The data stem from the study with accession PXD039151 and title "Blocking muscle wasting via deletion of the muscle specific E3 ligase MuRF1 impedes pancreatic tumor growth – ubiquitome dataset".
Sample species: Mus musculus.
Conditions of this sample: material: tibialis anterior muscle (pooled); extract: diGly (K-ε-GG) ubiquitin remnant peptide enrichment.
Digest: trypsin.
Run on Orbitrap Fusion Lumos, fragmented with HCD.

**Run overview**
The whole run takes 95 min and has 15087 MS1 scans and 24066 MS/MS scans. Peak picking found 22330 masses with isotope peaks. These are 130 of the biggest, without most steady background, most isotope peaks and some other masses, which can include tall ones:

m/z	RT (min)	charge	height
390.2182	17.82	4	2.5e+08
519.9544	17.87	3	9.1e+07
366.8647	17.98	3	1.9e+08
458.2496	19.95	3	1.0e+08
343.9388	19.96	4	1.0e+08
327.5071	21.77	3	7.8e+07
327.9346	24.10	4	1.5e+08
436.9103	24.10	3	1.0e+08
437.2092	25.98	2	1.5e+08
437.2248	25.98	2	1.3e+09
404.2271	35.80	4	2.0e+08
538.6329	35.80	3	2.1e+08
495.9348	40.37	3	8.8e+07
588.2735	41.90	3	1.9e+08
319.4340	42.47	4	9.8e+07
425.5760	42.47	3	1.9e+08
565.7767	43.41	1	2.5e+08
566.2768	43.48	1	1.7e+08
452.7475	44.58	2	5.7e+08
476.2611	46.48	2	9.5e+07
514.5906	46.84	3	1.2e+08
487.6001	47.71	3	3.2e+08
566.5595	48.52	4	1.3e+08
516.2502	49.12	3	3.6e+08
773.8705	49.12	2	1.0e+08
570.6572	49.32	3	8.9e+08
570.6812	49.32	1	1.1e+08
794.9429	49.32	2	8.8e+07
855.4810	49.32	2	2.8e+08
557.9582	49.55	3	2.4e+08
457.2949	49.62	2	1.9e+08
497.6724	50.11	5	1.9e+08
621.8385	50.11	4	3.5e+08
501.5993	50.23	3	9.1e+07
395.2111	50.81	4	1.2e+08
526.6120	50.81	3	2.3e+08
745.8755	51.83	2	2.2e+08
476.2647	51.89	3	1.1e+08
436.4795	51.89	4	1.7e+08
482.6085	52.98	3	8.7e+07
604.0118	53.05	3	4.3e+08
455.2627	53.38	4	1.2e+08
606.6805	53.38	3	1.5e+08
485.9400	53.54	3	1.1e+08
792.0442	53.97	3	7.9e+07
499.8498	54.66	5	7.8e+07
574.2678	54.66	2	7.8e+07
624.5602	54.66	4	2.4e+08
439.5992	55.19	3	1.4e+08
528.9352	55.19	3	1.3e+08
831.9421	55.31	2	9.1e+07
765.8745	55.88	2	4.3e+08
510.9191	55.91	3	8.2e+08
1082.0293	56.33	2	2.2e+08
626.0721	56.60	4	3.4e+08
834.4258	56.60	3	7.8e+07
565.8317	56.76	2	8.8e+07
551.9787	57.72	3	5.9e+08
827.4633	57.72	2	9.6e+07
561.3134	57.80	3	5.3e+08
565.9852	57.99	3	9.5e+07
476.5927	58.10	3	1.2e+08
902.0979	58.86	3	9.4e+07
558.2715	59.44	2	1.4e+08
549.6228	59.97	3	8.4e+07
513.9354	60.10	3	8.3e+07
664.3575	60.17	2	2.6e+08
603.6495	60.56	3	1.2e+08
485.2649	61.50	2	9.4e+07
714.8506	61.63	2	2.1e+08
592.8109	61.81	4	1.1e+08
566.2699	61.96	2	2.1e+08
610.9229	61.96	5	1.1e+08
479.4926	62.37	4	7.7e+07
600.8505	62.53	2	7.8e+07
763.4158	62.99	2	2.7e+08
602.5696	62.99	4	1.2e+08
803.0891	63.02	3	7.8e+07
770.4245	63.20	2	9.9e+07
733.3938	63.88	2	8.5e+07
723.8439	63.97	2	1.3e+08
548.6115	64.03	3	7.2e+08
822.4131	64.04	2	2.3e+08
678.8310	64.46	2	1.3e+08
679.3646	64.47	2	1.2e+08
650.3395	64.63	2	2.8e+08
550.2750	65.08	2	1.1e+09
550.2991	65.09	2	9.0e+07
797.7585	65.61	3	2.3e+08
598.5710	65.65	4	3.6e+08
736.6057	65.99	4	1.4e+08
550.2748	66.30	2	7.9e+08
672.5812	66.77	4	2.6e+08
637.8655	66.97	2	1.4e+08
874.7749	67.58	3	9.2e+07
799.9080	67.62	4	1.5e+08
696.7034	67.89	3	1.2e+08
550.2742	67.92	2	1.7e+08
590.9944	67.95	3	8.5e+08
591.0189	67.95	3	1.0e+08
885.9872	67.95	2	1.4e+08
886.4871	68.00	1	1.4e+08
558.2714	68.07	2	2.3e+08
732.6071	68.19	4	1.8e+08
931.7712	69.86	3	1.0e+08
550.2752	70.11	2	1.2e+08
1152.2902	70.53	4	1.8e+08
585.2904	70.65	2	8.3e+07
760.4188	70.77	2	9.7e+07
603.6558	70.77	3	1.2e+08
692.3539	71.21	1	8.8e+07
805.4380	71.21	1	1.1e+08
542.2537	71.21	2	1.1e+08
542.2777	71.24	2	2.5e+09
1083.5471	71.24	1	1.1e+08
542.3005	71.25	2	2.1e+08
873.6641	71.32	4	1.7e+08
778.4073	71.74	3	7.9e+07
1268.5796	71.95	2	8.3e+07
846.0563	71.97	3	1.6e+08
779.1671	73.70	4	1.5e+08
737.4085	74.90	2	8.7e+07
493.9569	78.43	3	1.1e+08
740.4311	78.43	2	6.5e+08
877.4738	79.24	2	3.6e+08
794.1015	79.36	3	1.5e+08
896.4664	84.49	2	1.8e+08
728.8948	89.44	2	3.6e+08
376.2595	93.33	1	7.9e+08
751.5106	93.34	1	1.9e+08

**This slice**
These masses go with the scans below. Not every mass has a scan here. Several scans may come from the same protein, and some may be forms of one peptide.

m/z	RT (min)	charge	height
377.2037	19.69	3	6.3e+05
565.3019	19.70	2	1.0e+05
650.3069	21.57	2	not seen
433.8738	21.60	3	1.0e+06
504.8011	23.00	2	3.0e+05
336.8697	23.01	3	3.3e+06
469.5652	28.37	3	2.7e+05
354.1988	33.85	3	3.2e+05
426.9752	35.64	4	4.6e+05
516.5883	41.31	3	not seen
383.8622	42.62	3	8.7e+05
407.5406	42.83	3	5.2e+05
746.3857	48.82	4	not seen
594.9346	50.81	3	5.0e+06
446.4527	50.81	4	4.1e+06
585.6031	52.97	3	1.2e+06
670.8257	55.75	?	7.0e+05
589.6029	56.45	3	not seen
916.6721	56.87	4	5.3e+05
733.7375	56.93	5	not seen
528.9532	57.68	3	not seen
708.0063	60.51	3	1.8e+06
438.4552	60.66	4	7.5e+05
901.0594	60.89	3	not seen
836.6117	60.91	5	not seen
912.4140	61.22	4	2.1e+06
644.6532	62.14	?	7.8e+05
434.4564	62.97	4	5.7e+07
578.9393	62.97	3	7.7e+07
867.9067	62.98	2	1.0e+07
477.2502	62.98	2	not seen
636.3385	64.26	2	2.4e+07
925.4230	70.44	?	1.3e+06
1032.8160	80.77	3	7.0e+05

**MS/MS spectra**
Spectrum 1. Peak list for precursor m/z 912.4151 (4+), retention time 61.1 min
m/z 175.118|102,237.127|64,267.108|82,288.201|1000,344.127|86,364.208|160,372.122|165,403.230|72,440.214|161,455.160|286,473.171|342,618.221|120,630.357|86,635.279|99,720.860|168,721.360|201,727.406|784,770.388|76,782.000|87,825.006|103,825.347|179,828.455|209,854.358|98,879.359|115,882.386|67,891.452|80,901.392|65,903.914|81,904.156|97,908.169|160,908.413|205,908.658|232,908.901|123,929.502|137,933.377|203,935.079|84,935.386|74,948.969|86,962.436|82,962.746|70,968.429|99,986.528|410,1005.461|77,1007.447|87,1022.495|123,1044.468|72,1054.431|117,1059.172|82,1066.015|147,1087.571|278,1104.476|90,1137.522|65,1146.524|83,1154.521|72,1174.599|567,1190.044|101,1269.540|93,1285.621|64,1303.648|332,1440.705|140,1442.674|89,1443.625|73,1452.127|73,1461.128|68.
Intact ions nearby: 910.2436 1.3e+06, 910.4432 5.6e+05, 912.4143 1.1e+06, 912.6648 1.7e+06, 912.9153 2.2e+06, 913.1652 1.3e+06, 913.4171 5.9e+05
Assignments: 175.118 (y(1) +R) | 288.201 (y(2) +I) | 403.230 (y(3) +D) | 630.357 (y(5) +NI) | 727.406 (y(6) +P) | 364.208 (y(6) 2+) | 828.455 (y(7) +T) | 929.502 (y(8) +T) | 986.528 (y(9) +G) | 1087.571 (y(10) +T) | 1174.599 (y(11) +S) | 1303.648 (y(12) +E) | 1440.705 (y(13) +H) | 720.860 (y(13) 2+) | 770.388 (y(14) 2+ +V) | 891.452 (y(16) 2+ +LE) | 948.969 (y(17) 2+ +D) | 1022.495 (y(18) 2+ +F) | 1066.015 (y(19) 2+ +S) | 372.122 (b(3) +C(pyrocam)EV) | 473.171 (b(4) +T) | 879.359 (b(7) +YKD) | 1007.447 (b(8) +K) | 1154.521 (b(9) +F) | 1269.540 (b(10) +D) | 635.279 (b(10) 2+) | 933.377 (b(15) 2+) | 1054.431 (b(17) 2+ +LE) | 782.000 (b(19) 3+ +VH) | 825.006 (b(20) 3+ +E) | 1285.621 (y(12)-H2O) | 1137.522 (y(20)-NH3 2+) | 455.160 (b(4)-H2O) | 618.221 (b(5)-H2O) | 344.127 (a(3)) | 908.169 (p-NH3 4+) | 267.108 (int(HE)) | 440.214 (int(PNID)) | 721.360 (y(13) 2+ M+1) | 825.347 (b(20) 3+ M+1) | 908.413 (p-NH3 4+ M+1) | 908.658 (p-NH3 4+ M+2) | 908.901 (p-NH3 4+ M+3)
Top candidate: C(pyrocam)EVTYKDKFDSC(cam)SFDLEVHESTGTTPNIDIR
Match confidence: 70%
Runners-up: nothing close
Protein: Myosin-binding protein C, slow-type (Mybpc1, A0A571BEN1), if the peptide is right

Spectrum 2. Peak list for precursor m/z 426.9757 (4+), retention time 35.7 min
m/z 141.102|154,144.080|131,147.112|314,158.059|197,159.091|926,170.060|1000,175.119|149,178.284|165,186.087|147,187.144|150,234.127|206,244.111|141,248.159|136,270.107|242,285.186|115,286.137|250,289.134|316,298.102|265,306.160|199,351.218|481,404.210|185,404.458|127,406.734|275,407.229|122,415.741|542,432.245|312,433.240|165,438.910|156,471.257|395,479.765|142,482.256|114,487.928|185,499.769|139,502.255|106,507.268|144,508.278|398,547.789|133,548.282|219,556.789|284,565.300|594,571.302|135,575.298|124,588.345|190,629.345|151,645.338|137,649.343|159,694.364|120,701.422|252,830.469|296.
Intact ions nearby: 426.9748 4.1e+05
Assignments: 147.112 (y(1) +K) | 248.159 (y(2) +T) | 432.245 (y(4) +PS) | 588.345 (y(5) +R) | 701.422 (y(6) +I) | 351.218 (y(6) 2+) | 830.469 (y(7) +E) | 415.741 (y(7) 2+) | 479.765 (y(8) 2+ +Q) | 508.278 (y(9) 2+ +G) | 565.300 (y(10) 2+ +N) | 406.734 (y(7)-H2O 2+) | 407.229 (y(7)-NH3 2+) | 471.257 (y(8)-NH3 2+) | 499.769 (y(9)-NH3 2+) | 556.789 (y(10)-NH3 2+) | 306.160 (a(2)) | 186.087 (int(GQ)) | 286.137 (int(PST)) | 159.091 (imm W)
Top candidate: WFK(gg)NGQEIRPSTK
Match confidence: 99%
Runners-up: nothing close
Protein: Myosin-binding protein C, slow-type (Mybpc1, A0A571BEN1)

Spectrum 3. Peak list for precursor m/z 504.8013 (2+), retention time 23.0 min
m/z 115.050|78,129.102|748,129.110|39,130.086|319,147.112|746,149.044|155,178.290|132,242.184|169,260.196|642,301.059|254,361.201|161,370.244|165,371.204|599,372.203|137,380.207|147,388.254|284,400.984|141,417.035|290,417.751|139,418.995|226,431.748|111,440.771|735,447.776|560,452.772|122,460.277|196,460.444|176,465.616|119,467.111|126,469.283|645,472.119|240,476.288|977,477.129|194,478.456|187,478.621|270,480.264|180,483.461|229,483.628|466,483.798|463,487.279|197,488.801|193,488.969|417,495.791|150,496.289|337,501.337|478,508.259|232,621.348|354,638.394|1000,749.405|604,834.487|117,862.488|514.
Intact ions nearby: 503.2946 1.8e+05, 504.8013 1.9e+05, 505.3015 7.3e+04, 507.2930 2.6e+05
Assignments: 147.112 (y(1) +K) | 260.196 (y(2) +L) | 388.254 (y(3) +Q) | 501.337 (y(4) +L) | 638.394 (y(5) +H) | 440.771 (y(6) 2+ +K(gg)) | 469.283 (y(7) 2+ +G) | 371.204 (b(3) +AGK(gg)) | 508.259 (b(4) +H) | 621.348 (b(5) +L) | 749.405 (b(6) +Q) | 862.488 (b(7) +L) | 431.748 (b(7) 2+) | 129.102 (y(1)-H2O) | 130.086 (y(1)-NH3) | 242.184 (y(2)-H2O) | 370.244 (y(3)-H2O) | 480.264 (a(4)) | 495.791 (p-H2O 2+) | 496.289 (p-NH3 2+)
Top candidate: AGK(gg)HLQLK
Match confidence: 99%
Runners-up: nothing close
Protein: Myosin-binding protein C, slow-type (Mybpc1, A0A571BEN1)

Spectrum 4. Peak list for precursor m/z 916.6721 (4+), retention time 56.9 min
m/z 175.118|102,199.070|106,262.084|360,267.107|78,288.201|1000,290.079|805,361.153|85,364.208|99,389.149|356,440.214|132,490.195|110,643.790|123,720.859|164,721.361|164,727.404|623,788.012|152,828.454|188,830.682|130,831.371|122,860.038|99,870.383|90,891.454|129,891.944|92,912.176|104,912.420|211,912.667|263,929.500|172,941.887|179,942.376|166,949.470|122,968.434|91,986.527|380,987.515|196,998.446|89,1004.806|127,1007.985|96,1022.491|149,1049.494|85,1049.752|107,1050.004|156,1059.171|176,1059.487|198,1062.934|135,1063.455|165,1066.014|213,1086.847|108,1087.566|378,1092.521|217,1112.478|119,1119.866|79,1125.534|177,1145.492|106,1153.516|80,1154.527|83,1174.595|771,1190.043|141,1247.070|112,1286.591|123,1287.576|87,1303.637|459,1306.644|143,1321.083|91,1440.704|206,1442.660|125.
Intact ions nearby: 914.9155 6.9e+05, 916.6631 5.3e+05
Assignments: 175.118 (y(1) +R) | 288.201 (y(2) +I) | 727.404 (y(6)) | 364.208 (y(6) 2+) | 828.454 (y(7) +T) | 929.500 (y(8) +T) | 986.527 (y(9) +G) | 1087.566 (y(10) +T) | 1174.595 (y(11) +S) | 1303.637 (y(12) +E) | 1440.704 (y(13) +H) | 720.859 (y(13) 2+) | 891.454 (y(16) 2+ +LEV) | 1022.491 (y(18) 2+ +FD) | 1066.014 (y(19) 2+ +S) | 1247.070 (y(22) 2+ +DSC(cam)) | 1092.521 (y(28) 3+) | 1125.534 (y(29) 3+ +V) | 290.079 (b(2) +C(cam)E) | 389.149 (b(3) +V) | 490.195 (b(4) +T) | 1286.591 (b(10)) | 643.790 (b(10) 2+) | 941.887 (b(15) 2+) | 998.446 (b(16) 2+ +L) | 1062.934 (b(17) 2+ +E) | 1112.478 (b(18) 2+ +V) | 830.682 (b(20) 3+ +HE) | 1153.516 (b(9)-H2O) | 1154.527 (b(9)-NH3) | 262.084 (a(2)) | 361.153 (a(3)) | 912.176 (p-H2O 4+) | 912.420 (p-NH3 4+) | 267.107 (int(HE)) | 440.214 (int(PNID)) | 721.361 (y(13) 2+ M+1) | 912.667 (p-NH3 4+ M+1)
Top candidate: C(cam)EVTYKDKFDSC(cam)SFDLEVHESTGTTPNIDIR
Match confidence: 99%
Runners-up: nothing close
Protein: Myosin-binding protein C, slow-type (Mybpc1, A0A571BEN1)

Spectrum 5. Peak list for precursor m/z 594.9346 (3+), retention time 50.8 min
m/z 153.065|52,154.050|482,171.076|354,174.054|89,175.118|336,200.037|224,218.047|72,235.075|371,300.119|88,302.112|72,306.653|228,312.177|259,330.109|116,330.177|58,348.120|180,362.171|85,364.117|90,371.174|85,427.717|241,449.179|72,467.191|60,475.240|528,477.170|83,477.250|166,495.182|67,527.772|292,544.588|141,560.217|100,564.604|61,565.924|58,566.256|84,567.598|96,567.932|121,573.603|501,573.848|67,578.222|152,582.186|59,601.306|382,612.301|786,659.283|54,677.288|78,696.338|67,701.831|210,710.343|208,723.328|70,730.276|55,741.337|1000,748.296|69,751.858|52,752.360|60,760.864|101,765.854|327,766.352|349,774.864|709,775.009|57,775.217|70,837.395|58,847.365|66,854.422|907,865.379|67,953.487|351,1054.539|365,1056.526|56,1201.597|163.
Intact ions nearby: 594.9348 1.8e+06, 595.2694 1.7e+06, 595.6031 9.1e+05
Assignments: 175.118 (y(1) +R) | 312.177 (y(2) +H) | 475.240 (y(3) +Y) | 612.301 (y(4) +H) | 306.653 (y(4) 2+) | 741.337 (y(5) +E) | 371.174 (y(5) 2+) | 854.422 (y(6) +I) | 427.717 (y(6) 2+) | 953.487 (y(7) +V) | 477.250 (y(7) 2+) | 1054.539 (y(8) +T) | 527.772 (y(8) 2+) | 1201.597 (y(9) +F) | 601.306 (y(9) 2+) | 710.343 (y(10) 2+ +W(diox)) | 774.864 (y(11) 2+ +E) | 565.924 (y(12) 3+ +M(ox)) | 235.075 (b(2) +SM(ox)) | 364.117 (b(3) +E) | 582.186 (b(4) +W(diox)) | 723.328 (y(5)-H2O) | 362.171 (y(5)-H2O 2+) | 837.395 (y(6)-NH3) | 701.831 (y(10)-NH3 2+) | 765.854 (y(11)-H2O 2+) | 766.352 (y(11)-NH3 2+) | 171.076 (b(2)-CH4SO) | 300.119 (b(3)-CH4SO) | 573.603 (p-CH4SO 3+) | 330.109 (int(EW(diox)-H2O)) | 348.120 (int(EW(diox))) | 449.179 (int(W(diox)FT-H2O)) | 467.191 (int(W(diox)FT)) | 566.256 (int(W(diox)FTV))
Top candidate: SM(ox)EW(diox)FTVIEHYHR
Match confidence: 90%
Runners-up: nothing close
Protein: Myosin-binding protein C, slow-type (Mybpc1, A0A571BEN1)

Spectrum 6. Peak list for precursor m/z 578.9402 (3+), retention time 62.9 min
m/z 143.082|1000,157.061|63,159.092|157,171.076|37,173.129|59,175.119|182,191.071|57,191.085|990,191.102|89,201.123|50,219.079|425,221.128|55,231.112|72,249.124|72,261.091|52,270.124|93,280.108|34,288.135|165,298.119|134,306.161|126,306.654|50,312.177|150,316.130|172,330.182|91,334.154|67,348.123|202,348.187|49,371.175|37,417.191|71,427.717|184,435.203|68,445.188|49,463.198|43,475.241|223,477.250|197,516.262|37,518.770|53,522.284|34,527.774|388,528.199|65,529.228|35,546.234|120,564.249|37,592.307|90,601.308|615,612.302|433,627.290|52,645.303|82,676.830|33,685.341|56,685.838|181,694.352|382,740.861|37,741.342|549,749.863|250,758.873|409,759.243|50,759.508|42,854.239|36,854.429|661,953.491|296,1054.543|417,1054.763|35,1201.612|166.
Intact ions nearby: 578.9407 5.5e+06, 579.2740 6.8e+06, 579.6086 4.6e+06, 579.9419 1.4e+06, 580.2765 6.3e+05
Against scan 5, the neutral mass is about 47.98 Da lighter. Recurring here: scan 5's y(6), y(6) 2+, y(7), y(7) 2+, y(8), y(8) 2+, y(9) and y(9) 2+.
Assignments: 175.119 (y(1) +R) | 312.177 (y(2) +H) | 475.241 (y(3) +Y) | 612.302 (y(4) +H) | 306.654 (y(4) 2+) | 741.342 (y(5) +E) | 371.175 (y(5) 2+) | 854.429 (y(6) +I) | 427.717 (y(6) 2+) | 953.491 (y(7) +V) | 477.250 (y(7) 2+) | 1054.543 (y(8) +T) | 527.774 (y(8) 2+) | 1201.612 (y(9) +F) | 601.308 (y(9) 2+) | 694.352 (y(10) 2+ +W) | 758.873 (y(11) 2+ +E) | 219.079 (b(2) +SM) | 348.123 (b(3) +E) | 518.770 (y(8)-H2O 2+) | 592.307 (y(9)-H2O 2+) | 685.341 (y(10)-H2O 2+) | 685.838 (y(10)-NH3 2+) | 749.863 (y(11)-H2O 2+) | 191.085 (a(2)) | 173.129 (int(TV-CO)) | 201.123 (int(TV)) | 221.128 (int(FT-CO)) | 231.112 (int(FT-H2O)) | 249.124 (int(FT)) | 261.091 (int(ME)) | 288.135 (int(EW-CO)) | 298.119 (int(EW-H2O)) | 306.161 (int(WF-CO)) | 316.130 (int(EW)) | 334.154 (int(WF)) | 417.191 (int(WFT-H2O)) | 435.203 (int(WFT)) | 445.188 (int(EWF-H2O)) | 463.198 (int(EWF)) | 564.249 (int(EWFT)) | 159.092 (imm W)
Top candidate: SMEWFTVIEHYHR
Match confidence: 99%
Runners-up: nothing close
Protein: Myosin-binding protein C, slow-type (Mybpc1, A0A571BEN1)

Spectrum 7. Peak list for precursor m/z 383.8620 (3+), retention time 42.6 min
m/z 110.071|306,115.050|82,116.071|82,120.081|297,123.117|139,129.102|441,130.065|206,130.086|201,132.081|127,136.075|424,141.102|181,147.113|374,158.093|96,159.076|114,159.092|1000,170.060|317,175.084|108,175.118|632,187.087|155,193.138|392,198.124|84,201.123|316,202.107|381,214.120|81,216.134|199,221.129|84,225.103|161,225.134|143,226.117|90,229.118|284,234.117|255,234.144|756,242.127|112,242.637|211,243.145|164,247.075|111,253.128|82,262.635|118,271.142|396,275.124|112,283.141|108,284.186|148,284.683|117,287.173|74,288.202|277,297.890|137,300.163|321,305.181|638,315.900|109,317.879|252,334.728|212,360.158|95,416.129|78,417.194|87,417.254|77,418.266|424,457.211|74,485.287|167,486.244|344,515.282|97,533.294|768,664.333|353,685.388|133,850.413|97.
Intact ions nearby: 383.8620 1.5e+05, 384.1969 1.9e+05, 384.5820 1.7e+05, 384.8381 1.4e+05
Assignments: 147.113 (y(1) +K) | 234.144 (y(2) +S) | 305.181 (y(3) +A) | 418.266 (y(4) +L) | 533.294 (y(5) +D) | 664.333 (y(6) +M) | 850.413 (y(7) +W) | 300.163 (b(2) +GK(gg)) | 486.244 (b(3) +W) | 129.102 (y(1)-H2O) | 130.086 (y(1)-NH3) | 216.134 (y(2)-H2O) | 287.173 (y(3)-H2O) | 201.123 (y(4)-NH3 2+) | 515.282 (y(5)-H2O) | 417.194 (y(7)-NH3 2+) | 283.141 (b(2)-NH3) | 159.076 (int(AS)) | 229.118 (int(DL)) | 247.075 (int(MD)) | 360.158 (int(MDL)) | 159.092 (imm W)
Top candidate: GK(gg)WMDLASK
Match confidence: 99%
Runners-up: nothing close
Protein: Myosin-binding protein C, slow-type (Mybpc1, A0A571BEN1)

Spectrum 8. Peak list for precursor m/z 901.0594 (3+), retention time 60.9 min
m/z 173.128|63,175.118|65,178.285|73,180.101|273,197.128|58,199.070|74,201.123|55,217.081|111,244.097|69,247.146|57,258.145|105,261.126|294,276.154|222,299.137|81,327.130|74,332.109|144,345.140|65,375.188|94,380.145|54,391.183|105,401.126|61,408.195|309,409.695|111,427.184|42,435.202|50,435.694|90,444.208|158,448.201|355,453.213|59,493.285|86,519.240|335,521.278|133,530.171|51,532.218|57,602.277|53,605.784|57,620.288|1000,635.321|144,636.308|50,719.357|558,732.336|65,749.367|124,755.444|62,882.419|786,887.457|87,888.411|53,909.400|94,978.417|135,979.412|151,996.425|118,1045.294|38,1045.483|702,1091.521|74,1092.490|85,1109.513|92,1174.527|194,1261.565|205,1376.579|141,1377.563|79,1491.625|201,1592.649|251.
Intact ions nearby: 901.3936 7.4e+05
Assignments: 276.154 (y(2) +EK) | 391.183 (y(3) +D) | 448.201 (y(4) +G) | 519.240 (y(5) +A) | 620.288 (y(6) +T) | 719.357 (y(7) +V) | 882.419 (y(8) +Y) | 1045.483 (y(9) +Y) | 1174.527 (y(10) +E) | 1261.565 (y(11) +S) | 1376.579 (y(12) +D) | 1491.625 (y(13) +D) | 1592.649 (y(14) +T) | 261.126 (b(2) +IM(ox)) | 408.195 (b(3) +F) | 521.278 (b(4) +I) | 635.321 (b(5) +N) | 749.367 (b(6) +N) | 909.400 (b(7) +C(cam)) | 996.425 (b(8) +S) | 1109.513 (b(9) +L) | 258.145 (y(2)-H2O) | 602.277 (y(6)-H2O) | 197.128 (b(2)-CH4SO) | 732.336 (b(6)-NH3) | 978.417 (b(8)-H2O) | 979.412 (b(8)-NH3) | 1092.490 (b(9)-NH3) | 493.285 (a(4)) | 173.128 (int(SL-CO)) | 199.070 (int(TD-H2O)) | 201.123 (int(SL)) | 217.081 (int(TD)) | 332.109 (int(TDD)) | 345.140 (int(TAGD)) | 380.145 (int(SEY))
Top candidate: IM(ox)FINNC(cam)SLTDDSEYYVTAGDEK
Match confidence: 99%
Runners-up: nothing close
Protein: Myosin-binding protein C, slow-type (Mybpc1, A0A571BEN1)

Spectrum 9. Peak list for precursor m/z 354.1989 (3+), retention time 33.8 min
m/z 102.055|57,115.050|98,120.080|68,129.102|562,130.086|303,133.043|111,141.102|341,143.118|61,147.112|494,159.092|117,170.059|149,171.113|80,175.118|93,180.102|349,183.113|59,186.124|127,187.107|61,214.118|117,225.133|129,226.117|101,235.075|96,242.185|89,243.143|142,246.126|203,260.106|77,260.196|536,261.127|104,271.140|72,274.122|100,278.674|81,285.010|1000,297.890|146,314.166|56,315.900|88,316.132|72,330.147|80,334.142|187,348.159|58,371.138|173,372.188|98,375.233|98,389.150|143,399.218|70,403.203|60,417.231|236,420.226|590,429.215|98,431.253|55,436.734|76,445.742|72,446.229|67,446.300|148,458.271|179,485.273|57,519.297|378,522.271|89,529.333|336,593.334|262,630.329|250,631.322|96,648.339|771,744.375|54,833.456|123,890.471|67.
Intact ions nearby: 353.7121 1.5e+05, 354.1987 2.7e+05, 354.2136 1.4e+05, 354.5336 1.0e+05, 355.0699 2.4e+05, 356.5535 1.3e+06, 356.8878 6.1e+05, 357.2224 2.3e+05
Assignments: 147.112 (y(1) +K) | 260.196 (y(2) +L) | 420.226 (y(3) +C(cam)) | 519.297 (y(4) +V) | 648.339 (y(5) +E) | 890.471 (y(6) +K(gg)) | 445.742 (y(6) 2+) | 171.113 (b(2) +LG) | 129.102 (y(1)-H2O) | 130.086 (y(1)-NH3) | 242.185 (y(2)-H2O) | 403.203 (y(3)-NH3) | 630.329 (y(5)-H2O) | 436.734 (y(6)-H2O 2+) | 143.118 (a(2)) | 371.138 (int(EVC(cam)-H2O)) | 389.150 (int(EVC(cam))) | 102.055 (imm E) | 133.043 (imm C(cam))
Top candidate: LGK(gg)EVC(cam)LK
Match confidence: 99%
Runners-up: nothing close
Protein: Myosin-binding protein C, slow-type (Mybpc1, A0A571BEN1)

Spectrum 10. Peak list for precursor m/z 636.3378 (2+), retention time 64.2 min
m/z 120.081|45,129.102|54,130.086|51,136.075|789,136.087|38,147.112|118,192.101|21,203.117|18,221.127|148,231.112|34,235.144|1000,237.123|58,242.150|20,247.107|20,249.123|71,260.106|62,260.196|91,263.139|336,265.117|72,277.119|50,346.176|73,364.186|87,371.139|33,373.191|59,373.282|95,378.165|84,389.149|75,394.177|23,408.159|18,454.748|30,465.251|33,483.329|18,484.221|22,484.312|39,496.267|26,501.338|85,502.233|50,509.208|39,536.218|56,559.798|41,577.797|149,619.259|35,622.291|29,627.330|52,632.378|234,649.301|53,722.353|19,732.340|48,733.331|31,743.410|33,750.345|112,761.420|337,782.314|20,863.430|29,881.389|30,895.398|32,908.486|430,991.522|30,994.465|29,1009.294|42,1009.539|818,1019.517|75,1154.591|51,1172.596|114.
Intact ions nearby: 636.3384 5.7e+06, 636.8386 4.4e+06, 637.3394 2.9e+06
Assignments: 147.112 (y(1) +K) | 260.196 (y(2) +I) | 373.282 (y(3) +I) | 501.338 (y(4) +Q) | 632.378 (y(5) +M) | 761.420 (y(6) +E) | 908.486 (y(7) +F) | 454.748 (y(7) 2+) | 1009.539 (y(8) +T) | 1172.596 (y(9) +Y) | 263.139 (b(2) +VY) | 364.186 (b(3) +T) | 129.102 (y(1)-H2O) | 130.086 (y(1)-NH3) | 483.329 (y(4)-H2O) | 484.312 (y(4)-NH3) | 743.410 (y(6)-H2O) | 991.522 (y(8)-H2O) | 496.267 (y(8)-H2O 2+) | 1154.591 (y(9)-H2O) | 577.797 (y(9)-H2O 2+) | 346.176 (b(3)-H2O) | 622.291 (b(5)-H2O) | 881.389 (b(7)-H2O) | 994.465 (b(8)-H2O) | 235.144 (a(2)) | 627.330 (p-H2O 2+) | 221.127 (int(TF-CO)) | 231.112 (int(TF-H2O)) | 237.123 (int(YT-CO)) | 242.150 (int(QI)) | 247.107 (int(YT-H2O)) | 249.123 (int(TF)) | 260.106 (int(MQ)) | 265.117 (int(YT)) | 277.119 (int(FE)) | 371.139 (int(EMQ-H2O)) | 373.191 (int(MQI)) | 378.165 (int(TFE)) | 389.149 (int(EMQ)) | 408.159 (int(FEM)) | 502.233 (int(EMQI)) | 509.208 (int(TFEM)) | 536.218 (int(FEMQ)) | 120.081 (imm F) | 136.075 (imm Y)
Top candidate: VYTFEMQIIK
Match confidence: 99%
Runners-up: nothing close
Protein: Myosin-binding protein C, slow-type (Mybpc1, A0A571BEN1)

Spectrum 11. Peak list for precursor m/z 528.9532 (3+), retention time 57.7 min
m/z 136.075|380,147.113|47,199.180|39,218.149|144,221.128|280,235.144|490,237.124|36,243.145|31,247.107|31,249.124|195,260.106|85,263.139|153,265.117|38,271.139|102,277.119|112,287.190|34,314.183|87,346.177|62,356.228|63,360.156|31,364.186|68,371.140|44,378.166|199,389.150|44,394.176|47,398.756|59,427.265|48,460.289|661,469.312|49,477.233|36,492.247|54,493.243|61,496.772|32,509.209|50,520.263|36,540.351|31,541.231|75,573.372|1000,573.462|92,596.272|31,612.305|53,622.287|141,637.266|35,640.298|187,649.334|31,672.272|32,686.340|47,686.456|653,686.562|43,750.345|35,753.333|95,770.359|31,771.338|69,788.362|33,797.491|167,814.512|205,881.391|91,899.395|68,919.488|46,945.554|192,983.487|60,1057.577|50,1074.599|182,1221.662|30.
Relative to scan 10, the neutral mass is about 313.18 Da heavier. Shared peaks include that scan's b(2), b(3) and y(1). Moved by the same mass: that scan's y(2) to 573.372 (y(4) here), y(3) to 686.456 (y(5) here), y(4) to 814.512 (y(6) here), y(5) to 945.554 (y(7) here), y(6) to 1074.599 (y(8) here).
Assignments: 147.113 (y(1) +K) | 218.149 (y(2) +A) | 460.289 (y(3) +K(gg)) | 573.372 (y(4) +I) | 287.190 (y(4) 2+) | 686.456 (y(5) +I) | 814.512 (y(6) +Q) | 945.554 (y(7) +M) | 1074.599 (y(8) +E) | 1221.662 (y(9) +F) | 263.139 (b(2) +VY) | 364.186 (b(3) +T) | 640.298 (b(5) +FE) | 771.338 (b(6) +M) | 899.395 (b(7) +Q) | 797.491 (y(6)-NH3) | 1057.577 (y(8)-NH3) | 346.177 (b(3)-H2O) | 493.243 (b(4)-H2O) | 622.287 (b(5)-H2O) | 753.333 (b(6)-H2O) | 881.391 (b(7)-H2O) | 235.144 (a(2)) | 612.305 (a(5)) | 221.128 (int(TF-CO)) | 237.124 (int(YT-CO)) | 247.107 (int(YT-H2O)) | 249.124 (int(TF)) | 260.106 (int(MQ)) | 265.117 (int(YT)) | 277.119 (int(FE)) | 314.183 (int(K(gg)A)) | 356.228 (int(IK(gg))) | 360.156 (int(TFE-H2O)) | 371.140 (int(EMQ-H2O)) | 378.166 (int(TFE)) | 389.150 (int(EMQ)) | 427.265 (int(IK(gg)A)) | 469.312 (int(IIK(gg))) | 509.209 (int(TFEM)) | 540.351 (int(IIK(gg)A)) | 541.231 (int(YTFE)) | 136.075 (imm Y)
Top candidate: VYTFEMQIIK(gg)AK
Match confidence: 99%
Runners-up: nothing close
Protein: Myosin-binding protein C, slow-type (Mybpc1, A0A571BEN1)

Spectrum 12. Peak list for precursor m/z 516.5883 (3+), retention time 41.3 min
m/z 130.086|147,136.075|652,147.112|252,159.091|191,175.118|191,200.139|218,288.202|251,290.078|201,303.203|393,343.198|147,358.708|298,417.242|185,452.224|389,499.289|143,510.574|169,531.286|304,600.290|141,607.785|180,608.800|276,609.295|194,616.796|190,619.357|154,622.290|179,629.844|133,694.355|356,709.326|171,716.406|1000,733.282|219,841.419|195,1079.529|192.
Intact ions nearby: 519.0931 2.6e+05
Assignments: 147.112 (y(1) +K) | 619.357 (y(5)) | 716.406 (y(6) +P) | 358.708 (y(6) 2+) | 629.844 (y(11) 2+) | 694.355 (y(12) 2+ +E) | 290.078 (b(2) +C(cam)E) | 733.282 (b(6)) | 130.086 (y(1)-NH3) | 159.091 (imm W)
Top candidate: C(cam)EISENVPGKWTK
Match confidence: 99%
Runners-up: nothing close
Protein: Myosin-binding protein C, slow-type (Mybpc1, A0A571BEN1)

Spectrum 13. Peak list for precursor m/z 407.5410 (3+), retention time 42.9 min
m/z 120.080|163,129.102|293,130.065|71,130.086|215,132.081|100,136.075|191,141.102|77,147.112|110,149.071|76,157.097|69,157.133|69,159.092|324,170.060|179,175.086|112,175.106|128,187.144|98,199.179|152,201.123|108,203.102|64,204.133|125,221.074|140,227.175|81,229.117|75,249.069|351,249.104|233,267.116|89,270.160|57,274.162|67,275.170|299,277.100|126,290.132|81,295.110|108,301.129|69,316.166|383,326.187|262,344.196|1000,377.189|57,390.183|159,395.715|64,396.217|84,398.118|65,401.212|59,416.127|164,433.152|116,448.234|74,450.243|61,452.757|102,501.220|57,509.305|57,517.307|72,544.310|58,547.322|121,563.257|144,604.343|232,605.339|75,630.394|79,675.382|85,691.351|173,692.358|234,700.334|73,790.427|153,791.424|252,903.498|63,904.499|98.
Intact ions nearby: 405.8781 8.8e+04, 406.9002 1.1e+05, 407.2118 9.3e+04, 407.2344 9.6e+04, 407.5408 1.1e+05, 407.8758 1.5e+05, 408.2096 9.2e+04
Assignments: 147.112 (y(1) +K) | 204.133 (y(2) +G) | 275.170 (y(3) +A) | 517.307 (y(4) +K(gg)) | 604.343 (y(5) +S) | 675.382 (y(6) +A) | 433.152 (b(3) +WMD) | 129.102 (y(1)-H2O) | 130.086 (y(1)-NH3) | 290.132 (a(2)) | 159.092 (imm W)
Top candidate: WMDLASK(gg)AGK
Match confidence: 99%
Runners-up: nothing close
Protein: Myosin-binding protein C, slow-type (Mybpc1, A0A571BEN1)
Further peaks fit a co-eluting peptide: TTLIVKDC(cam)IR/3 at m/z 406.90, with 203.102 (b(2)) | 448.234 (y(3)) | 563.257 (y(4)) | 691.351 (y(5)) | 790.427 (y(6))

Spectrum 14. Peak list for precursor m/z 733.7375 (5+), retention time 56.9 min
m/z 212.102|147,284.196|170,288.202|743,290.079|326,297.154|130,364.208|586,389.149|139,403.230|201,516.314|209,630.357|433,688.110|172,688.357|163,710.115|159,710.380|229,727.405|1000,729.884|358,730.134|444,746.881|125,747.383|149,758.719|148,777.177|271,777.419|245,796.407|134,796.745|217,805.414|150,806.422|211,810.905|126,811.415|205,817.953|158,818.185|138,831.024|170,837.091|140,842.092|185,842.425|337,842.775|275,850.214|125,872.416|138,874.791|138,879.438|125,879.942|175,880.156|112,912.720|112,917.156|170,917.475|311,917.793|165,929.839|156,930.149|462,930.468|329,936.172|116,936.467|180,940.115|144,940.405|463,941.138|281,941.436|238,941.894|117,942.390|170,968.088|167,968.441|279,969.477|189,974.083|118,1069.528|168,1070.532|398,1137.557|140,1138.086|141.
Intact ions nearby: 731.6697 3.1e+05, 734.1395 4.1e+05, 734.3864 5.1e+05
Assignments: 288.202 (y(2) +IR) | 403.230 (y(3) +D) | 516.314 (y(4) +I) | 630.357 (y(5) +N) | 727.405 (y(6) +P) | 364.208 (y(6) 2+) | 290.079 (b(2) +C(cam)E) | 389.149 (b(3) +V) | 941.894 (b(15) 2+) | 710.380 (y(6)-NH3) | 730.134 (p-NH3 5+) | 942.390 (b(15) 2+ M+1)
Top candidate: C(cam)EVTYKDKFDSC(cam)SFDLEVHESTGTTPNIDIR selected as M+1
Match confidence: 90%
Runners-up: nothing close
Protein: Myosin-binding protein C, slow-type (Mybpc1, A0A571BEN1)

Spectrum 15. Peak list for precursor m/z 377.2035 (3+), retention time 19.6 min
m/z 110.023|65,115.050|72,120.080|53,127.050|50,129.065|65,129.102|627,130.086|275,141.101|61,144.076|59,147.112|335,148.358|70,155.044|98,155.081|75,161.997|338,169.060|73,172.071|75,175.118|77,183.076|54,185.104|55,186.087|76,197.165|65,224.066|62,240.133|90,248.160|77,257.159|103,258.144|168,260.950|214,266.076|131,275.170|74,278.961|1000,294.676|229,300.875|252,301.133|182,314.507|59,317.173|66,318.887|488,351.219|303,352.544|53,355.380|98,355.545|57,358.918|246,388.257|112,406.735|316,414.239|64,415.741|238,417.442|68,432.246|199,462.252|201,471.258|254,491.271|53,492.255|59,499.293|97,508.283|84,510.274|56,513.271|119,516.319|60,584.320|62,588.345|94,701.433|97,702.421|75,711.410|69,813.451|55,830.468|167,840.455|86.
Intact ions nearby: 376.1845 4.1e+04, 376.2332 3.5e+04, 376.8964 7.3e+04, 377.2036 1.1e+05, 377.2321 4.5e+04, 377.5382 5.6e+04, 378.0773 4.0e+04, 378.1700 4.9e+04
Relative to scan 2, this peptide measures about 575.29 Da lighter. The peaks in common include scan 2's y(2), y(4), y(5), y(6), y(6) 2+, y(7), y(7) 2+ and y(9) 2+.
Assignments: 147.112 (y(1) +K) | 248.160 (y(2) +T) | 432.246 (y(4) +PS) | 588.345 (y(5) +R) | 294.676 (y(5) 2+) | 701.433 (y(6) +I) | 351.219 (y(6) 2+) | 830.468 (y(7) +E) | 415.741 (y(7) 2+) | 508.283 (y(9) 2+ +GQ) | 172.071 (b(2) +NG) | 492.255 (b(9) 2+) | 129.102 (y(1)-H2O) | 130.086 (y(1)-NH3) | 414.239 (y(4)-H2O) | 813.451 (y(7)-NH3) | 406.735 (y(7)-H2O 2+) | 471.258 (y(8)-NH3 2+) | 155.044 (b(2)-NH3) | 144.076 (a(2))
Top candidate: NGQEIRPSTK
Match confidence: 99%
Runners-up: nothing close
Protein: Myosin-binding protein C, slow-type (Mybpc1, A0A571BEN1)

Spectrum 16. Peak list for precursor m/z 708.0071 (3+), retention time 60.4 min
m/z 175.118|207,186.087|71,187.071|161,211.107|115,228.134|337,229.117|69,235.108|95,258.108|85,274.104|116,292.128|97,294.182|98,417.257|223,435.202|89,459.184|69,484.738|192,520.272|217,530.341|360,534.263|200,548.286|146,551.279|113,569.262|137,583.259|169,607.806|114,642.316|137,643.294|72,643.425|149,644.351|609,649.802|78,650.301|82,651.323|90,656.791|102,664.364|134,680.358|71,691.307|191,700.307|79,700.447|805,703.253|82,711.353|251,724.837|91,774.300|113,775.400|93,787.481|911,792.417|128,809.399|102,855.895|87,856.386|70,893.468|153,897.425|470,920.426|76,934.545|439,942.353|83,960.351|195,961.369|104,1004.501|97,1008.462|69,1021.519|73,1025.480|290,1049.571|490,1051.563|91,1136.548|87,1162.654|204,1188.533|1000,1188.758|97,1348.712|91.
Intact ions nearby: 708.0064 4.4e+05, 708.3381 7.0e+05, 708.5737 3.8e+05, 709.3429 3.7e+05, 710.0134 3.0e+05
Assignments: 175.118 (y(1) +R) | 417.257 (y(2) +K(gg)) | 530.341 (y(3) +L) | 643.425 (y(4) +L) | 700.447 (y(5) +G) | 787.481 (y(6) +S) | 934.545 (y(7) +F) | 1049.571 (y(8) +D) | 1162.654 (y(9) +L) | 1348.712 (y(11) +GE) | 274.104 (b(3) +SGE) | 459.184 (b(5) +GQ) | 703.253 (b(7) +ED) | 774.300 (b(8) +A) | 960.351 (b(10) +GE) | 942.353 (b(10)-H2O) | 258.108 (int(AGE)) | 292.128 (int(FSG))
Top candidate: SGEGQEDAGELDFSGLLK(gg)R
Match confidence: 99%
Runners-up: nothing close
Protein: Myosin-binding protein C, slow-type (Mybpc1, A0A571BEN1)

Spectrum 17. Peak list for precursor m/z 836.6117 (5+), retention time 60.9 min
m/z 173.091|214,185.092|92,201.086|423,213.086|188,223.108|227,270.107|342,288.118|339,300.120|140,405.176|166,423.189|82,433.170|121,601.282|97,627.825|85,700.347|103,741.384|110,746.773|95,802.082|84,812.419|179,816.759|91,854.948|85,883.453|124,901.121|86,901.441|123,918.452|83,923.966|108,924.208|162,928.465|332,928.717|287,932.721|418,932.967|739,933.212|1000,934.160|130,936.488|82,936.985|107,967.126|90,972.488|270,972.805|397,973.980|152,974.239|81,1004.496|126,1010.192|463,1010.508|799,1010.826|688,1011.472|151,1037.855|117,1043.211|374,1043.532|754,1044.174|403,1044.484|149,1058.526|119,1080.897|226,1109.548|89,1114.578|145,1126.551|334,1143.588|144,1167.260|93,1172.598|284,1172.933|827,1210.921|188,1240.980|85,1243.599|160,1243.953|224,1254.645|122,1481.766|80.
Assignments: 812.419 (y(8)) | 883.453 (y(9) +A) | 1126.551 (y(11) +NE) | 1254.645 (y(12) +K) | 627.825 (y(12) 2+) | 1481.766 (y(14) +NL) | 741.384 (y(14) 2+) | 854.948 (y(16) 2+ +NI) | 936.488 (y(17) 2+ +Y) | 901.121 (y(25) 3+) | 972.488 (y(27) 3+ +DV) | 1043.211 (y(29) 3+ +VI) | 1080.897 (y(30) 3+ +L) | 1114.578 (y(31) 3+ +T) | 1143.588 (y(32) 3+ +S) | 1172.598 (y(33) 3+ +S) | 1210.921 (y(34) 3+ +D) | 201.086 (b(2) +AE) | 288.118 (b(3) +S) | 270.107 (b(3)-H2O) | 433.170 (b(4)-H2O) | 173.091 (a(2)) | 300.120 (int(PDS)) | 601.282 (int(PDSSTL)) | 936.985 (y(17) 2+ M+1) | 1172.933 (y(33) 3+ M+1)
Top candidate: AESYPDSSTLVIDVAERDDSGVYNINLKNEAGEAHASIK selected as M+1
Match confidence: 90%
Runners-up: nothing close
Protein: Myosin-binding protein C, slow-type (Mybpc1, A0A571BEN1)

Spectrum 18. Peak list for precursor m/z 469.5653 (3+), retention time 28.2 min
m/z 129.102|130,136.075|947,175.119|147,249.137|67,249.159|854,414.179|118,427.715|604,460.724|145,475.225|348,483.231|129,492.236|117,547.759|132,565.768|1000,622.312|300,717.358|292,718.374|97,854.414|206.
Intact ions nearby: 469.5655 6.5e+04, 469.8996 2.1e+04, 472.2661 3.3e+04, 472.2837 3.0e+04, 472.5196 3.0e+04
Assignments: 175.119 (y(1) +R) | 475.225 (y(4) +GNE) | 717.358 (y(5) +K(gg)) | 854.414 (y(6) +H) | 427.715 (y(6) 2+) | 492.236 (y(7) 2+ +E) | 565.768 (y(8) 2+ +F) | 622.312 (y(9) 2+ +I) | 483.231 (y(7)-H2O 2+) | 249.159 (a(2)) | 414.179 (int(FEH)) | 136.075 (imm Y)
Top candidate: YIFEHK(gg)GNER
Match confidence: 99%
Runners-up: nothing close
Protein: Myosin-binding protein C, slow-type (Mybpc1, A0A571BEN1)

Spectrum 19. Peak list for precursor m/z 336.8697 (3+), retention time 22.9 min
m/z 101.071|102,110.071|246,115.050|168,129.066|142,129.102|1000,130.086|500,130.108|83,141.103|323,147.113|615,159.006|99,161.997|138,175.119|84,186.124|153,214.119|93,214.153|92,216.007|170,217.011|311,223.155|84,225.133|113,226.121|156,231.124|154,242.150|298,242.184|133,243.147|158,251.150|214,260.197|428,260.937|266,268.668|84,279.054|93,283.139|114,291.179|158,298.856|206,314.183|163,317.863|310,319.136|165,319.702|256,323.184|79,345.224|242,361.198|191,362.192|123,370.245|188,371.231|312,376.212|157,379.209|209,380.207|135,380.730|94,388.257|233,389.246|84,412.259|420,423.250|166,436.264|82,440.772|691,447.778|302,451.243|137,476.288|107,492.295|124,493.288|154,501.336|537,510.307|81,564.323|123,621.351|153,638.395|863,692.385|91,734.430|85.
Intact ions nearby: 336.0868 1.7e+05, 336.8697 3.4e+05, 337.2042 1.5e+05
The same neutral mass as scan 3, at another charge and at about the same time. Shared peaks include scan 3's b(5), y(1), y(2), y(3), y(4), y(5) and y(6) 2+.
Assignments: 147.113 (y(1) +K) | 260.197 (y(2) +L) | 388.257 (y(3) +Q) | 501.336 (y(4) +L) | 638.395 (y(5) +H) | 319.702 (y(5) 2+) | 440.772 (y(6) 2+ +K(gg)) | 129.066 (b(2) +AG) | 621.351 (b(5) +K(gg)HL) | 129.102 (y(1)-H2O) | 130.086 (y(1)-NH3) | 242.184 (y(2)-H2O) | 370.245 (y(3)-H2O) | 371.231 (y(3)-NH3) | 101.071 (a(2)) | 379.209 (int(HLQ)) | 492.295 (int(HLQL)) | 493.288 (int(K(gg)HL)) | 110.071 (imm H)
Top candidate: AGK(gg)HLQLK
Match confidence: 99%
Runners-up: nothing close
Protein: Myosin-binding protein C, slow-type (Mybpc1, A0A571BEN1)

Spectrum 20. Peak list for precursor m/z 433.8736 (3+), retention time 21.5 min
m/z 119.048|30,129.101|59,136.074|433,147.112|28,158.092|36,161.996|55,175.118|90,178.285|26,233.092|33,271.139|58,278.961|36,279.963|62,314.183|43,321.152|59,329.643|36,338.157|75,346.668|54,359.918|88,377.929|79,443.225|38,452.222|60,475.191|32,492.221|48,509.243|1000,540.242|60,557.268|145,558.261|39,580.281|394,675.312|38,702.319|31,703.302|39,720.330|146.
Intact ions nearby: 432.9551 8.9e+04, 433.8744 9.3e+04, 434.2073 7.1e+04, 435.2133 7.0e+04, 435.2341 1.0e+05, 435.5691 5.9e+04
Assignments: 175.118 (y(1) +R) | 452.222 (y(3) +NY) | 509.243 (y(4) +G) | 580.281 (y(5) +A) | 314.183 (b(2) +AK(gg)) | 443.225 (b(3) +E) | 557.268 (b(4) +N) | 720.330 (b(5) +Y) | 158.092 (y(1)-NH3) | 321.152 (y(2)-NH3) | 492.221 (y(4)-NH3) | 540.242 (b(4)-NH3) | 702.319 (b(5)-H2O) | 703.302 (b(5)-NH3) | 136.074 (imm Y)
Top candidate: AK(gg)ENYAGNYR
Match confidence: 99%
Runners-up: nothing close
Protein: Myosin-binding protein C, slow-type (Mybpc1, A0A571BEN1)

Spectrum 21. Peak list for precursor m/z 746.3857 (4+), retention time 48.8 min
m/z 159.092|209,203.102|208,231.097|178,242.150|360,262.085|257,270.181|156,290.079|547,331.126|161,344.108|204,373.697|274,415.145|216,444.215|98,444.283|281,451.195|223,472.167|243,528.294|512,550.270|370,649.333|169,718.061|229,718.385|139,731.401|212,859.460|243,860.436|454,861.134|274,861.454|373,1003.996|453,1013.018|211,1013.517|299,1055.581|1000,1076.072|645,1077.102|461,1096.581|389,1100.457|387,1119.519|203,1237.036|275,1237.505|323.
Assignments: 731.401 (y(6)) | 859.460 (y(7) +Q) | 1055.581 (y(9) +PV) | 528.294 (y(9) 2+) | 290.079 (b(2) +C(cam)E) | 1003.996 (b(17)-H2O 2+) | 262.085 (a(2)) | 331.126 (int(SEN)) | 159.092 (imm W)
Top candidate: C(cam)EISENVPGK(gg)WTKNGLPVQEGERLK
Match confidence: 35%
Runners-up: C(cam)EISENVPGKWTK(gg)NGLPVQEGERLK, 25%
Protein: Myosin-binding protein C, slow-type (Mybpc1, A0A571BEN1), if the peptide is right

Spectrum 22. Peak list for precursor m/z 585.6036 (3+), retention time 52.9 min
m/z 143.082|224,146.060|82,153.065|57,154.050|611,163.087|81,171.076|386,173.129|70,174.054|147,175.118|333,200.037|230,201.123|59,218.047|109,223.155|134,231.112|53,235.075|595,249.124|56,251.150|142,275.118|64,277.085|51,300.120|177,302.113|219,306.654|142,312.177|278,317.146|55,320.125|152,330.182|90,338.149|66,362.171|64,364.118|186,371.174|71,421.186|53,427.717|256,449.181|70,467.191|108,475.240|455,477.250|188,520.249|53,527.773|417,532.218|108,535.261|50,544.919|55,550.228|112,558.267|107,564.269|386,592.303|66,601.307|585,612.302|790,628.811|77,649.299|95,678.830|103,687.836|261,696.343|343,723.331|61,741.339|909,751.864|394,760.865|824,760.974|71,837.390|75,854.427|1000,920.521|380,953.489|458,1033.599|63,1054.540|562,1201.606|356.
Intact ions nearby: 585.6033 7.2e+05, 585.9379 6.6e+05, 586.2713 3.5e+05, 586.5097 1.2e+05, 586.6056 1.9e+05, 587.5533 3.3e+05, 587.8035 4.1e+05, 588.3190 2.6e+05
Compared with scan 6, this peptide measures about 19.99 Da heavier. The peaks in common include scan 6's y(6), y(6) 2+, y(7), y(7) 2+, y(8), y(8) 2+, y(9) and y(9) 2+.
Assignments: 175.118 (y(1) +R) | 312.177 (y(2) +H) | 475.240 (y(3) +Y) | 612.302 (y(4) +H) | 306.654 (y(4) 2+) | 741.339 (y(5) +E) | 371.174 (y(5) 2+) | 854.427 (y(6) +I) | 427.717 (y(6) 2+) | 953.489 (y(7) +V) | 477.250 (y(7) 2+) | 1054.540 (y(8) +T) | 527.773 (y(8) 2+) | 1201.606 (y(9) +F) | 601.307 (y(9) 2+) | 696.343 (y(10) 2+ +W(kyn)) | 760.865 (y(11) 2+ +E) | 235.075 (b(2) +SM(ox)) | 364.118 (b(3) +E) | 723.331 (y(5)-H2O) | 362.171 (y(5)-H2O 2+) | 837.390 (y(6)-NH3) | 592.303 (y(9)-H2O 2+) | 687.836 (y(10)-NH3 2+) | 751.864 (y(11)-H2O 2+) | 171.076 (b(2)-CH4SO) | 300.120 (b(3)-CH4SO) | 564.269 (p-CH4SO 3+) | 173.129 (int(TV-CO)) | 201.123 (int(TV)) | 231.112 (int(FT-H2O)) | 249.124 (int(FT)) | 277.085 (int(M(ox)E)) | 302.113 (int(EW(kyn)-H2O)) | 320.125 (int(EW(kyn))) | 338.149 (int(W(kyn)F)) | 449.181 (int(EW(kyn)F-H2O)) | 467.191 (int(EW(kyn)F))
Top candidate: SM(ox)EW(kyn)FTVIEHYHR
Match confidence: 90%
Runners-up: nothing close
Protein: Myosin-binding protein C, slow-type (Mybpc1, A0A571BEN1)

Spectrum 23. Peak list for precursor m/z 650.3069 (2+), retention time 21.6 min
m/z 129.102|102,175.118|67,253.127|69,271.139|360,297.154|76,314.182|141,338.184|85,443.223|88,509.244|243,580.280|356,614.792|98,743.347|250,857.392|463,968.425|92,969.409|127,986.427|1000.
Same neutral mass as scan 20, at another charge and at about the same time. The peaks in common include that scan's b(2), b(3), y(1), y(4) and y(5).
Assignments: 175.118 (y(1) +R) | 338.184 (y(2) +Y) | 509.244 (y(4) +GN) | 580.280 (y(5) +A) | 743.347 (y(6) +Y) | 857.392 (y(7) +N) | 986.427 (y(8) +E) | 614.792 (y(9) 2+ +K(gg)) | 314.182 (b(2) +AK(gg)) | 443.223 (b(3) +E) | 968.425 (y(8)-H2O) | 969.409 (y(8)-NH3) | 297.154 (b(2)-NH3)
Top candidate: AK(gg)ENYAGNYR
Match confidence: 99%
Runners-up: nothing close
Protein: Myosin-binding protein C, slow-type (Mybpc1, A0A571BEN1)

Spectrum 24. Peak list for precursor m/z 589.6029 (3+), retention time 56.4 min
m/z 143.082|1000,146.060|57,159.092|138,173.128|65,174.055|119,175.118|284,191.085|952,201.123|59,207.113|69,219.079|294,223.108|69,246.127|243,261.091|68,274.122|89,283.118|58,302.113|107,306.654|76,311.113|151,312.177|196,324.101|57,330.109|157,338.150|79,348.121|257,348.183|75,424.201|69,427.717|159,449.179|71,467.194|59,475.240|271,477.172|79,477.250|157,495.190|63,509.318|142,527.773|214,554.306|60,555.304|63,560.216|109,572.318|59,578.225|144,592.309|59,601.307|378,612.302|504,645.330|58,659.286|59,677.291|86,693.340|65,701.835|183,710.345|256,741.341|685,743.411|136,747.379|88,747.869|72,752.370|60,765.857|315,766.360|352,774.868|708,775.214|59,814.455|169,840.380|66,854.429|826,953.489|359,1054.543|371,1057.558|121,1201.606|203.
Against scan 5, this peptide measures about 16.00 Da lighter. Shared peaks include scan 5's y(7), y(7) 2+, y(8), y(8) 2+, y(9), y(9) 2+, y(10) 2+ and y(11) 2+. Moved by the same mass: scan 5's b(2) to 219.079, b(3) to 348.121.
Assignments: 175.118 (y(1) +R) | 312.177 (y(2) +H) | 475.240 (y(3) +Y) | 612.302 (y(4) +H) | 306.654 (y(4) 2+) | 741.341 (y(5) +E) | 854.429 (y(6) +I) | 427.717 (y(6) 2+) | 953.489 (y(7) +V) | 477.250 (y(7) 2+) | 1054.543 (y(8) +T) | 527.773 (y(8) 2+) | 1201.606 (y(9) +F) | 601.307 (y(9) 2+) | 710.345 (y(10) 2+ +W(diox)) | 774.868 (y(11) 2+ +E) | 840.380 (y(12) 2+ +M) | 219.079 (b(2) +SM) | 348.121 (b(3) +E) | 592.309 (y(9)-H2O 2+) | 701.835 (y(10)-NH3 2+) | 765.857 (y(11)-H2O 2+) | 330.109 (b(3)-H2O) | 191.085 (a(2)) | 173.128 (int(TV-CO)) | 201.123 (int(TV)) | 261.091 (int(ME)) | 449.179 (int(W(diox)FT-H2O)) | 467.194 (int(W(diox)FT)) | 159.092 (imm W) | 766.360 (y(11)-H2O 2+ M+1)
Top candidate: SMEW(diox)FTVIEHYHR
Match confidence: 90%
Runners-up: nothing close
Protein: Myosin-binding protein C, slow-type (Mybpc1, A0A571BEN1)

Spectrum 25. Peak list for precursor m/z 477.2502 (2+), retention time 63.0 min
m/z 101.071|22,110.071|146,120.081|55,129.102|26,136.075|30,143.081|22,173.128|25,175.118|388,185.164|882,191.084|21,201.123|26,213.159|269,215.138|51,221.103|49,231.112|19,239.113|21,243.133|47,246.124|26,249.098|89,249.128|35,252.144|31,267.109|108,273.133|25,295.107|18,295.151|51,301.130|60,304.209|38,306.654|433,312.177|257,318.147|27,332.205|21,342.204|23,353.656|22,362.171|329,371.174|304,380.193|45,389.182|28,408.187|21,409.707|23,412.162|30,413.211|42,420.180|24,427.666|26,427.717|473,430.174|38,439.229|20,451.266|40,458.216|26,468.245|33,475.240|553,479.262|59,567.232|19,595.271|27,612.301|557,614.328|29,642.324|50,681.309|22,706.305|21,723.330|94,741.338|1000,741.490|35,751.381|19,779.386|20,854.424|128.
Compared with scan 6, the neutral mass is about 781.31 Da lighter. The peaks in common include scan 6's y(2), y(3), y(4), y(4) 2+, y(5), y(5) 2+, y(6) and y(6) 2+.
Assignments: 175.118 (y(1) +R) | 312.177 (y(2) +H) | 475.240 (y(3) +Y) | 612.301 (y(4) +H) | 306.654 (y(4) 2+) | 741.338 (y(5) +E) | 371.174 (y(5) 2+) | 854.424 (y(6) +I) | 427.717 (y(6) 2+) | 213.159 (b(2) +VI) | 342.204 (b(3) +E) | 479.262 (b(4) +H) | 642.324 (b(5) +Y) | 779.386 (b(6) +H) | 295.151 (y(2)-NH3) | 458.216 (y(3)-NH3) | 595.271 (y(4)-NH3) | 723.330 (y(5)-H2O) | 362.171 (y(5)-H2O 2+) | 185.164 (a(2)) | 451.266 (a(4)) | 614.328 (a(5)) | 468.245 (p-H2O 2+) | 215.138 (int(IE-CO)) | 239.113 (int(EH-CO)) | 243.133 (int(IE)) | 249.098 (int(EH-H2O)) | 267.109 (int(EH)) | 273.133 (int(HY-CO)) | 301.130 (int(HY)) | 380.193 (int(IEH)) | 412.162 (int(EHY-H2O)) | 430.174 (int(EHY)) | 567.232 (int(EHYH)) | 110.071 (imm H) | 136.075 (imm Y)
Top candidate: VIEHYHR
Match confidence: 99%
Runners-up: nothing close
Protein: Myosin-binding protein C, slow-type (Mybpc1, A0A571BEN1)

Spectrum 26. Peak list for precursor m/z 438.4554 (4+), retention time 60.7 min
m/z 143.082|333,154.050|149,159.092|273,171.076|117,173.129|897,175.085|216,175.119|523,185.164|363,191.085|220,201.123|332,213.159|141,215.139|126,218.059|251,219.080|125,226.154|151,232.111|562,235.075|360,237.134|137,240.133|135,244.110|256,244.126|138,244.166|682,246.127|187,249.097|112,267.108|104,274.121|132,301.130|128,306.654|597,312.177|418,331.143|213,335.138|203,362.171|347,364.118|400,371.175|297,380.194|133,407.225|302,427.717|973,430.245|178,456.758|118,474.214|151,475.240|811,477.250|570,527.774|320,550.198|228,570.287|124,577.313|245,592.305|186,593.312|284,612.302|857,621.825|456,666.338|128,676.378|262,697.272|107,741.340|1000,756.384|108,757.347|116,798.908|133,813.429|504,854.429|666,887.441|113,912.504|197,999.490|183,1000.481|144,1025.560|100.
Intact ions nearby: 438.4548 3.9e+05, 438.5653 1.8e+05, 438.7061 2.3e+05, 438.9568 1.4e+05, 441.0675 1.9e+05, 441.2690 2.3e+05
Relative to scan 22, this peptide measures about 4.00 Da lighter. The peaks in common include that scan's y(4), y(4) 2+, y(5), y(5) 2+, y(6), y(6) 2+, y(7) 2+ and y(8) 2+.
Assignments: 175.119 (y(1) +R) | 312.177 (y(2) +H) | 475.240 (y(3) +Y) | 612.302 (y(4) +H) | 306.654 (y(4) 2+) | 741.340 (y(5) +E) | 371.175 (y(5) 2+) | 854.429 (y(6) +I) | 427.717 (y(6) 2+) | 477.250 (y(7) 2+ +V) | 527.774 (y(8) 2+ +T) | 235.075 (b(2) +SM(ox)) | 364.118 (b(3) +E) | 550.198 (b(4) +W) | 697.272 (b(5) +F) | 362.171 (y(5)-H2O 2+) | 592.305 (y(9)-H2O 2+) | 171.076 (b(2)-CH4SO) | 173.129 (int(TV-CO)) | 185.164 (int(VI-CO)) | 201.123 (int(TV)) | 213.159 (int(VI)) | 249.097 (int(EH-H2O)) | 267.108 (int(EH)) | 301.130 (int(HY)) | 380.194 (int(IEH)) | 159.092 (imm W)
Top candidate: SM(ox)EWFTVIEHYHR
Match confidence: 99%
Runners-up: nothing close
Protein: Myosin-binding protein C, slow-type (Mybpc1, A0A571BEN1)

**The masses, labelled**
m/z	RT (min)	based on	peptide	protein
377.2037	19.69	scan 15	NGQEIRPSTK	Mybpc1
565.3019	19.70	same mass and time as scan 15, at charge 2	NGQEIRPSTK	Mybpc1
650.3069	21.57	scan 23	AK(gg)ENYAGNYR	Mybpc1
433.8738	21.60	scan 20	AK(gg)ENYAGNYR	Mybpc1
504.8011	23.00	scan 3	AGK(gg)HLQLK	Mybpc1
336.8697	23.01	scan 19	AGK(gg)HLQLK	Mybpc1
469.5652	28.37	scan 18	YIFEHK(gg)GNER	Mybpc1
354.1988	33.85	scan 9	LGK(gg)EVC(cam)LK	Mybpc1
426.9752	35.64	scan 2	WFK(gg)NGQEIRPSTK	Mybpc1
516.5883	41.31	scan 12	C(cam)EISENVPGKWTK	Mybpc1
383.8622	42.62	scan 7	GK(gg)WMDLASK	Mybpc1
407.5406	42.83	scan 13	WMDLASK(gg)AGK	Mybpc1
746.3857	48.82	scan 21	C(cam)EISENVPGK(gg)WTKNGLPVQEGERLK (only a guess)	Mybpc1, if the peptide is right
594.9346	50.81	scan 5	SM(ox)EW(diox)FTVIEHYHR	Mybpc1
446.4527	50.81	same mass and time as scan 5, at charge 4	SM(ox)EW(diox)FTVIEHYHR	Mybpc1
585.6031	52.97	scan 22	SM(ox)EW(kyn)FTVIEHYHR	Mybpc1
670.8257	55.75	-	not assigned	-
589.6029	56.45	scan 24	SMEW(diox)FTVIEHYHR	Mybpc1
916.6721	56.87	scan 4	C(cam)EVTYKDKFDSC(cam)SFDLEVHESTGTTPNIDIR	Mybpc1
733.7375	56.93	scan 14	C(cam)EVTYKDKFDSC(cam)SFDLEVHESTGTTPNIDIR selected as M+1	Mybpc1
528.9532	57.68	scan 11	VYTFEMQIIK(gg)AK	Mybpc1
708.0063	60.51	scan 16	SGEGQEDAGELDFSGLLK(gg)R	Mybpc1
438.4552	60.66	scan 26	SM(ox)EWFTVIEHYHR	Mybpc1
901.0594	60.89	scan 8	IM(ox)FINNC(cam)SLTDDSEYYVTAGDEK	Mybpc1
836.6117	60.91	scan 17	AESYPDSSTLVIDVAERDDSGVYNINLKNEAGEAHASIK selected as M+1	Mybpc1
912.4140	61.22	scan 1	C(pyrocam)EVTYKDKFDSC(cam)SFDLEVHESTGTTPNIDIR (uncertain)	Mybpc1, if the peptide is right
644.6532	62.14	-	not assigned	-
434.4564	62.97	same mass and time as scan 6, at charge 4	SMEWFTVIEHYHR	Mybpc1
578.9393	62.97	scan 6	SMEWFTVIEHYHR	Mybpc1
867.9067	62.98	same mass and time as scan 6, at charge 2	SMEWFTVIEHYHR	Mybpc1
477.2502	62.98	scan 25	VIEHYHR	Mybpc1
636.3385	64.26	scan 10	VYTFEMQIIK	Mybpc1
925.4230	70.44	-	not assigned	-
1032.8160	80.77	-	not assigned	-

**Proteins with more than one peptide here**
- Scans 2, 3, 4, 5, 6, 7, 8, 9, 10, 11, 12, 13, 14, 15, 16, 17, 18, 19, 20, 22, 23, 24, 25 and 26: 17 peptides of Myosin-binding protein C, slow-type (Mybpc1, A0A571BEN1). These scans cover residues 84-100, 109-159, 165-183, 272-317, 433-453, 562-600 and 944-956 of its 1139 residues. Scans 1 and 21 may belong here too.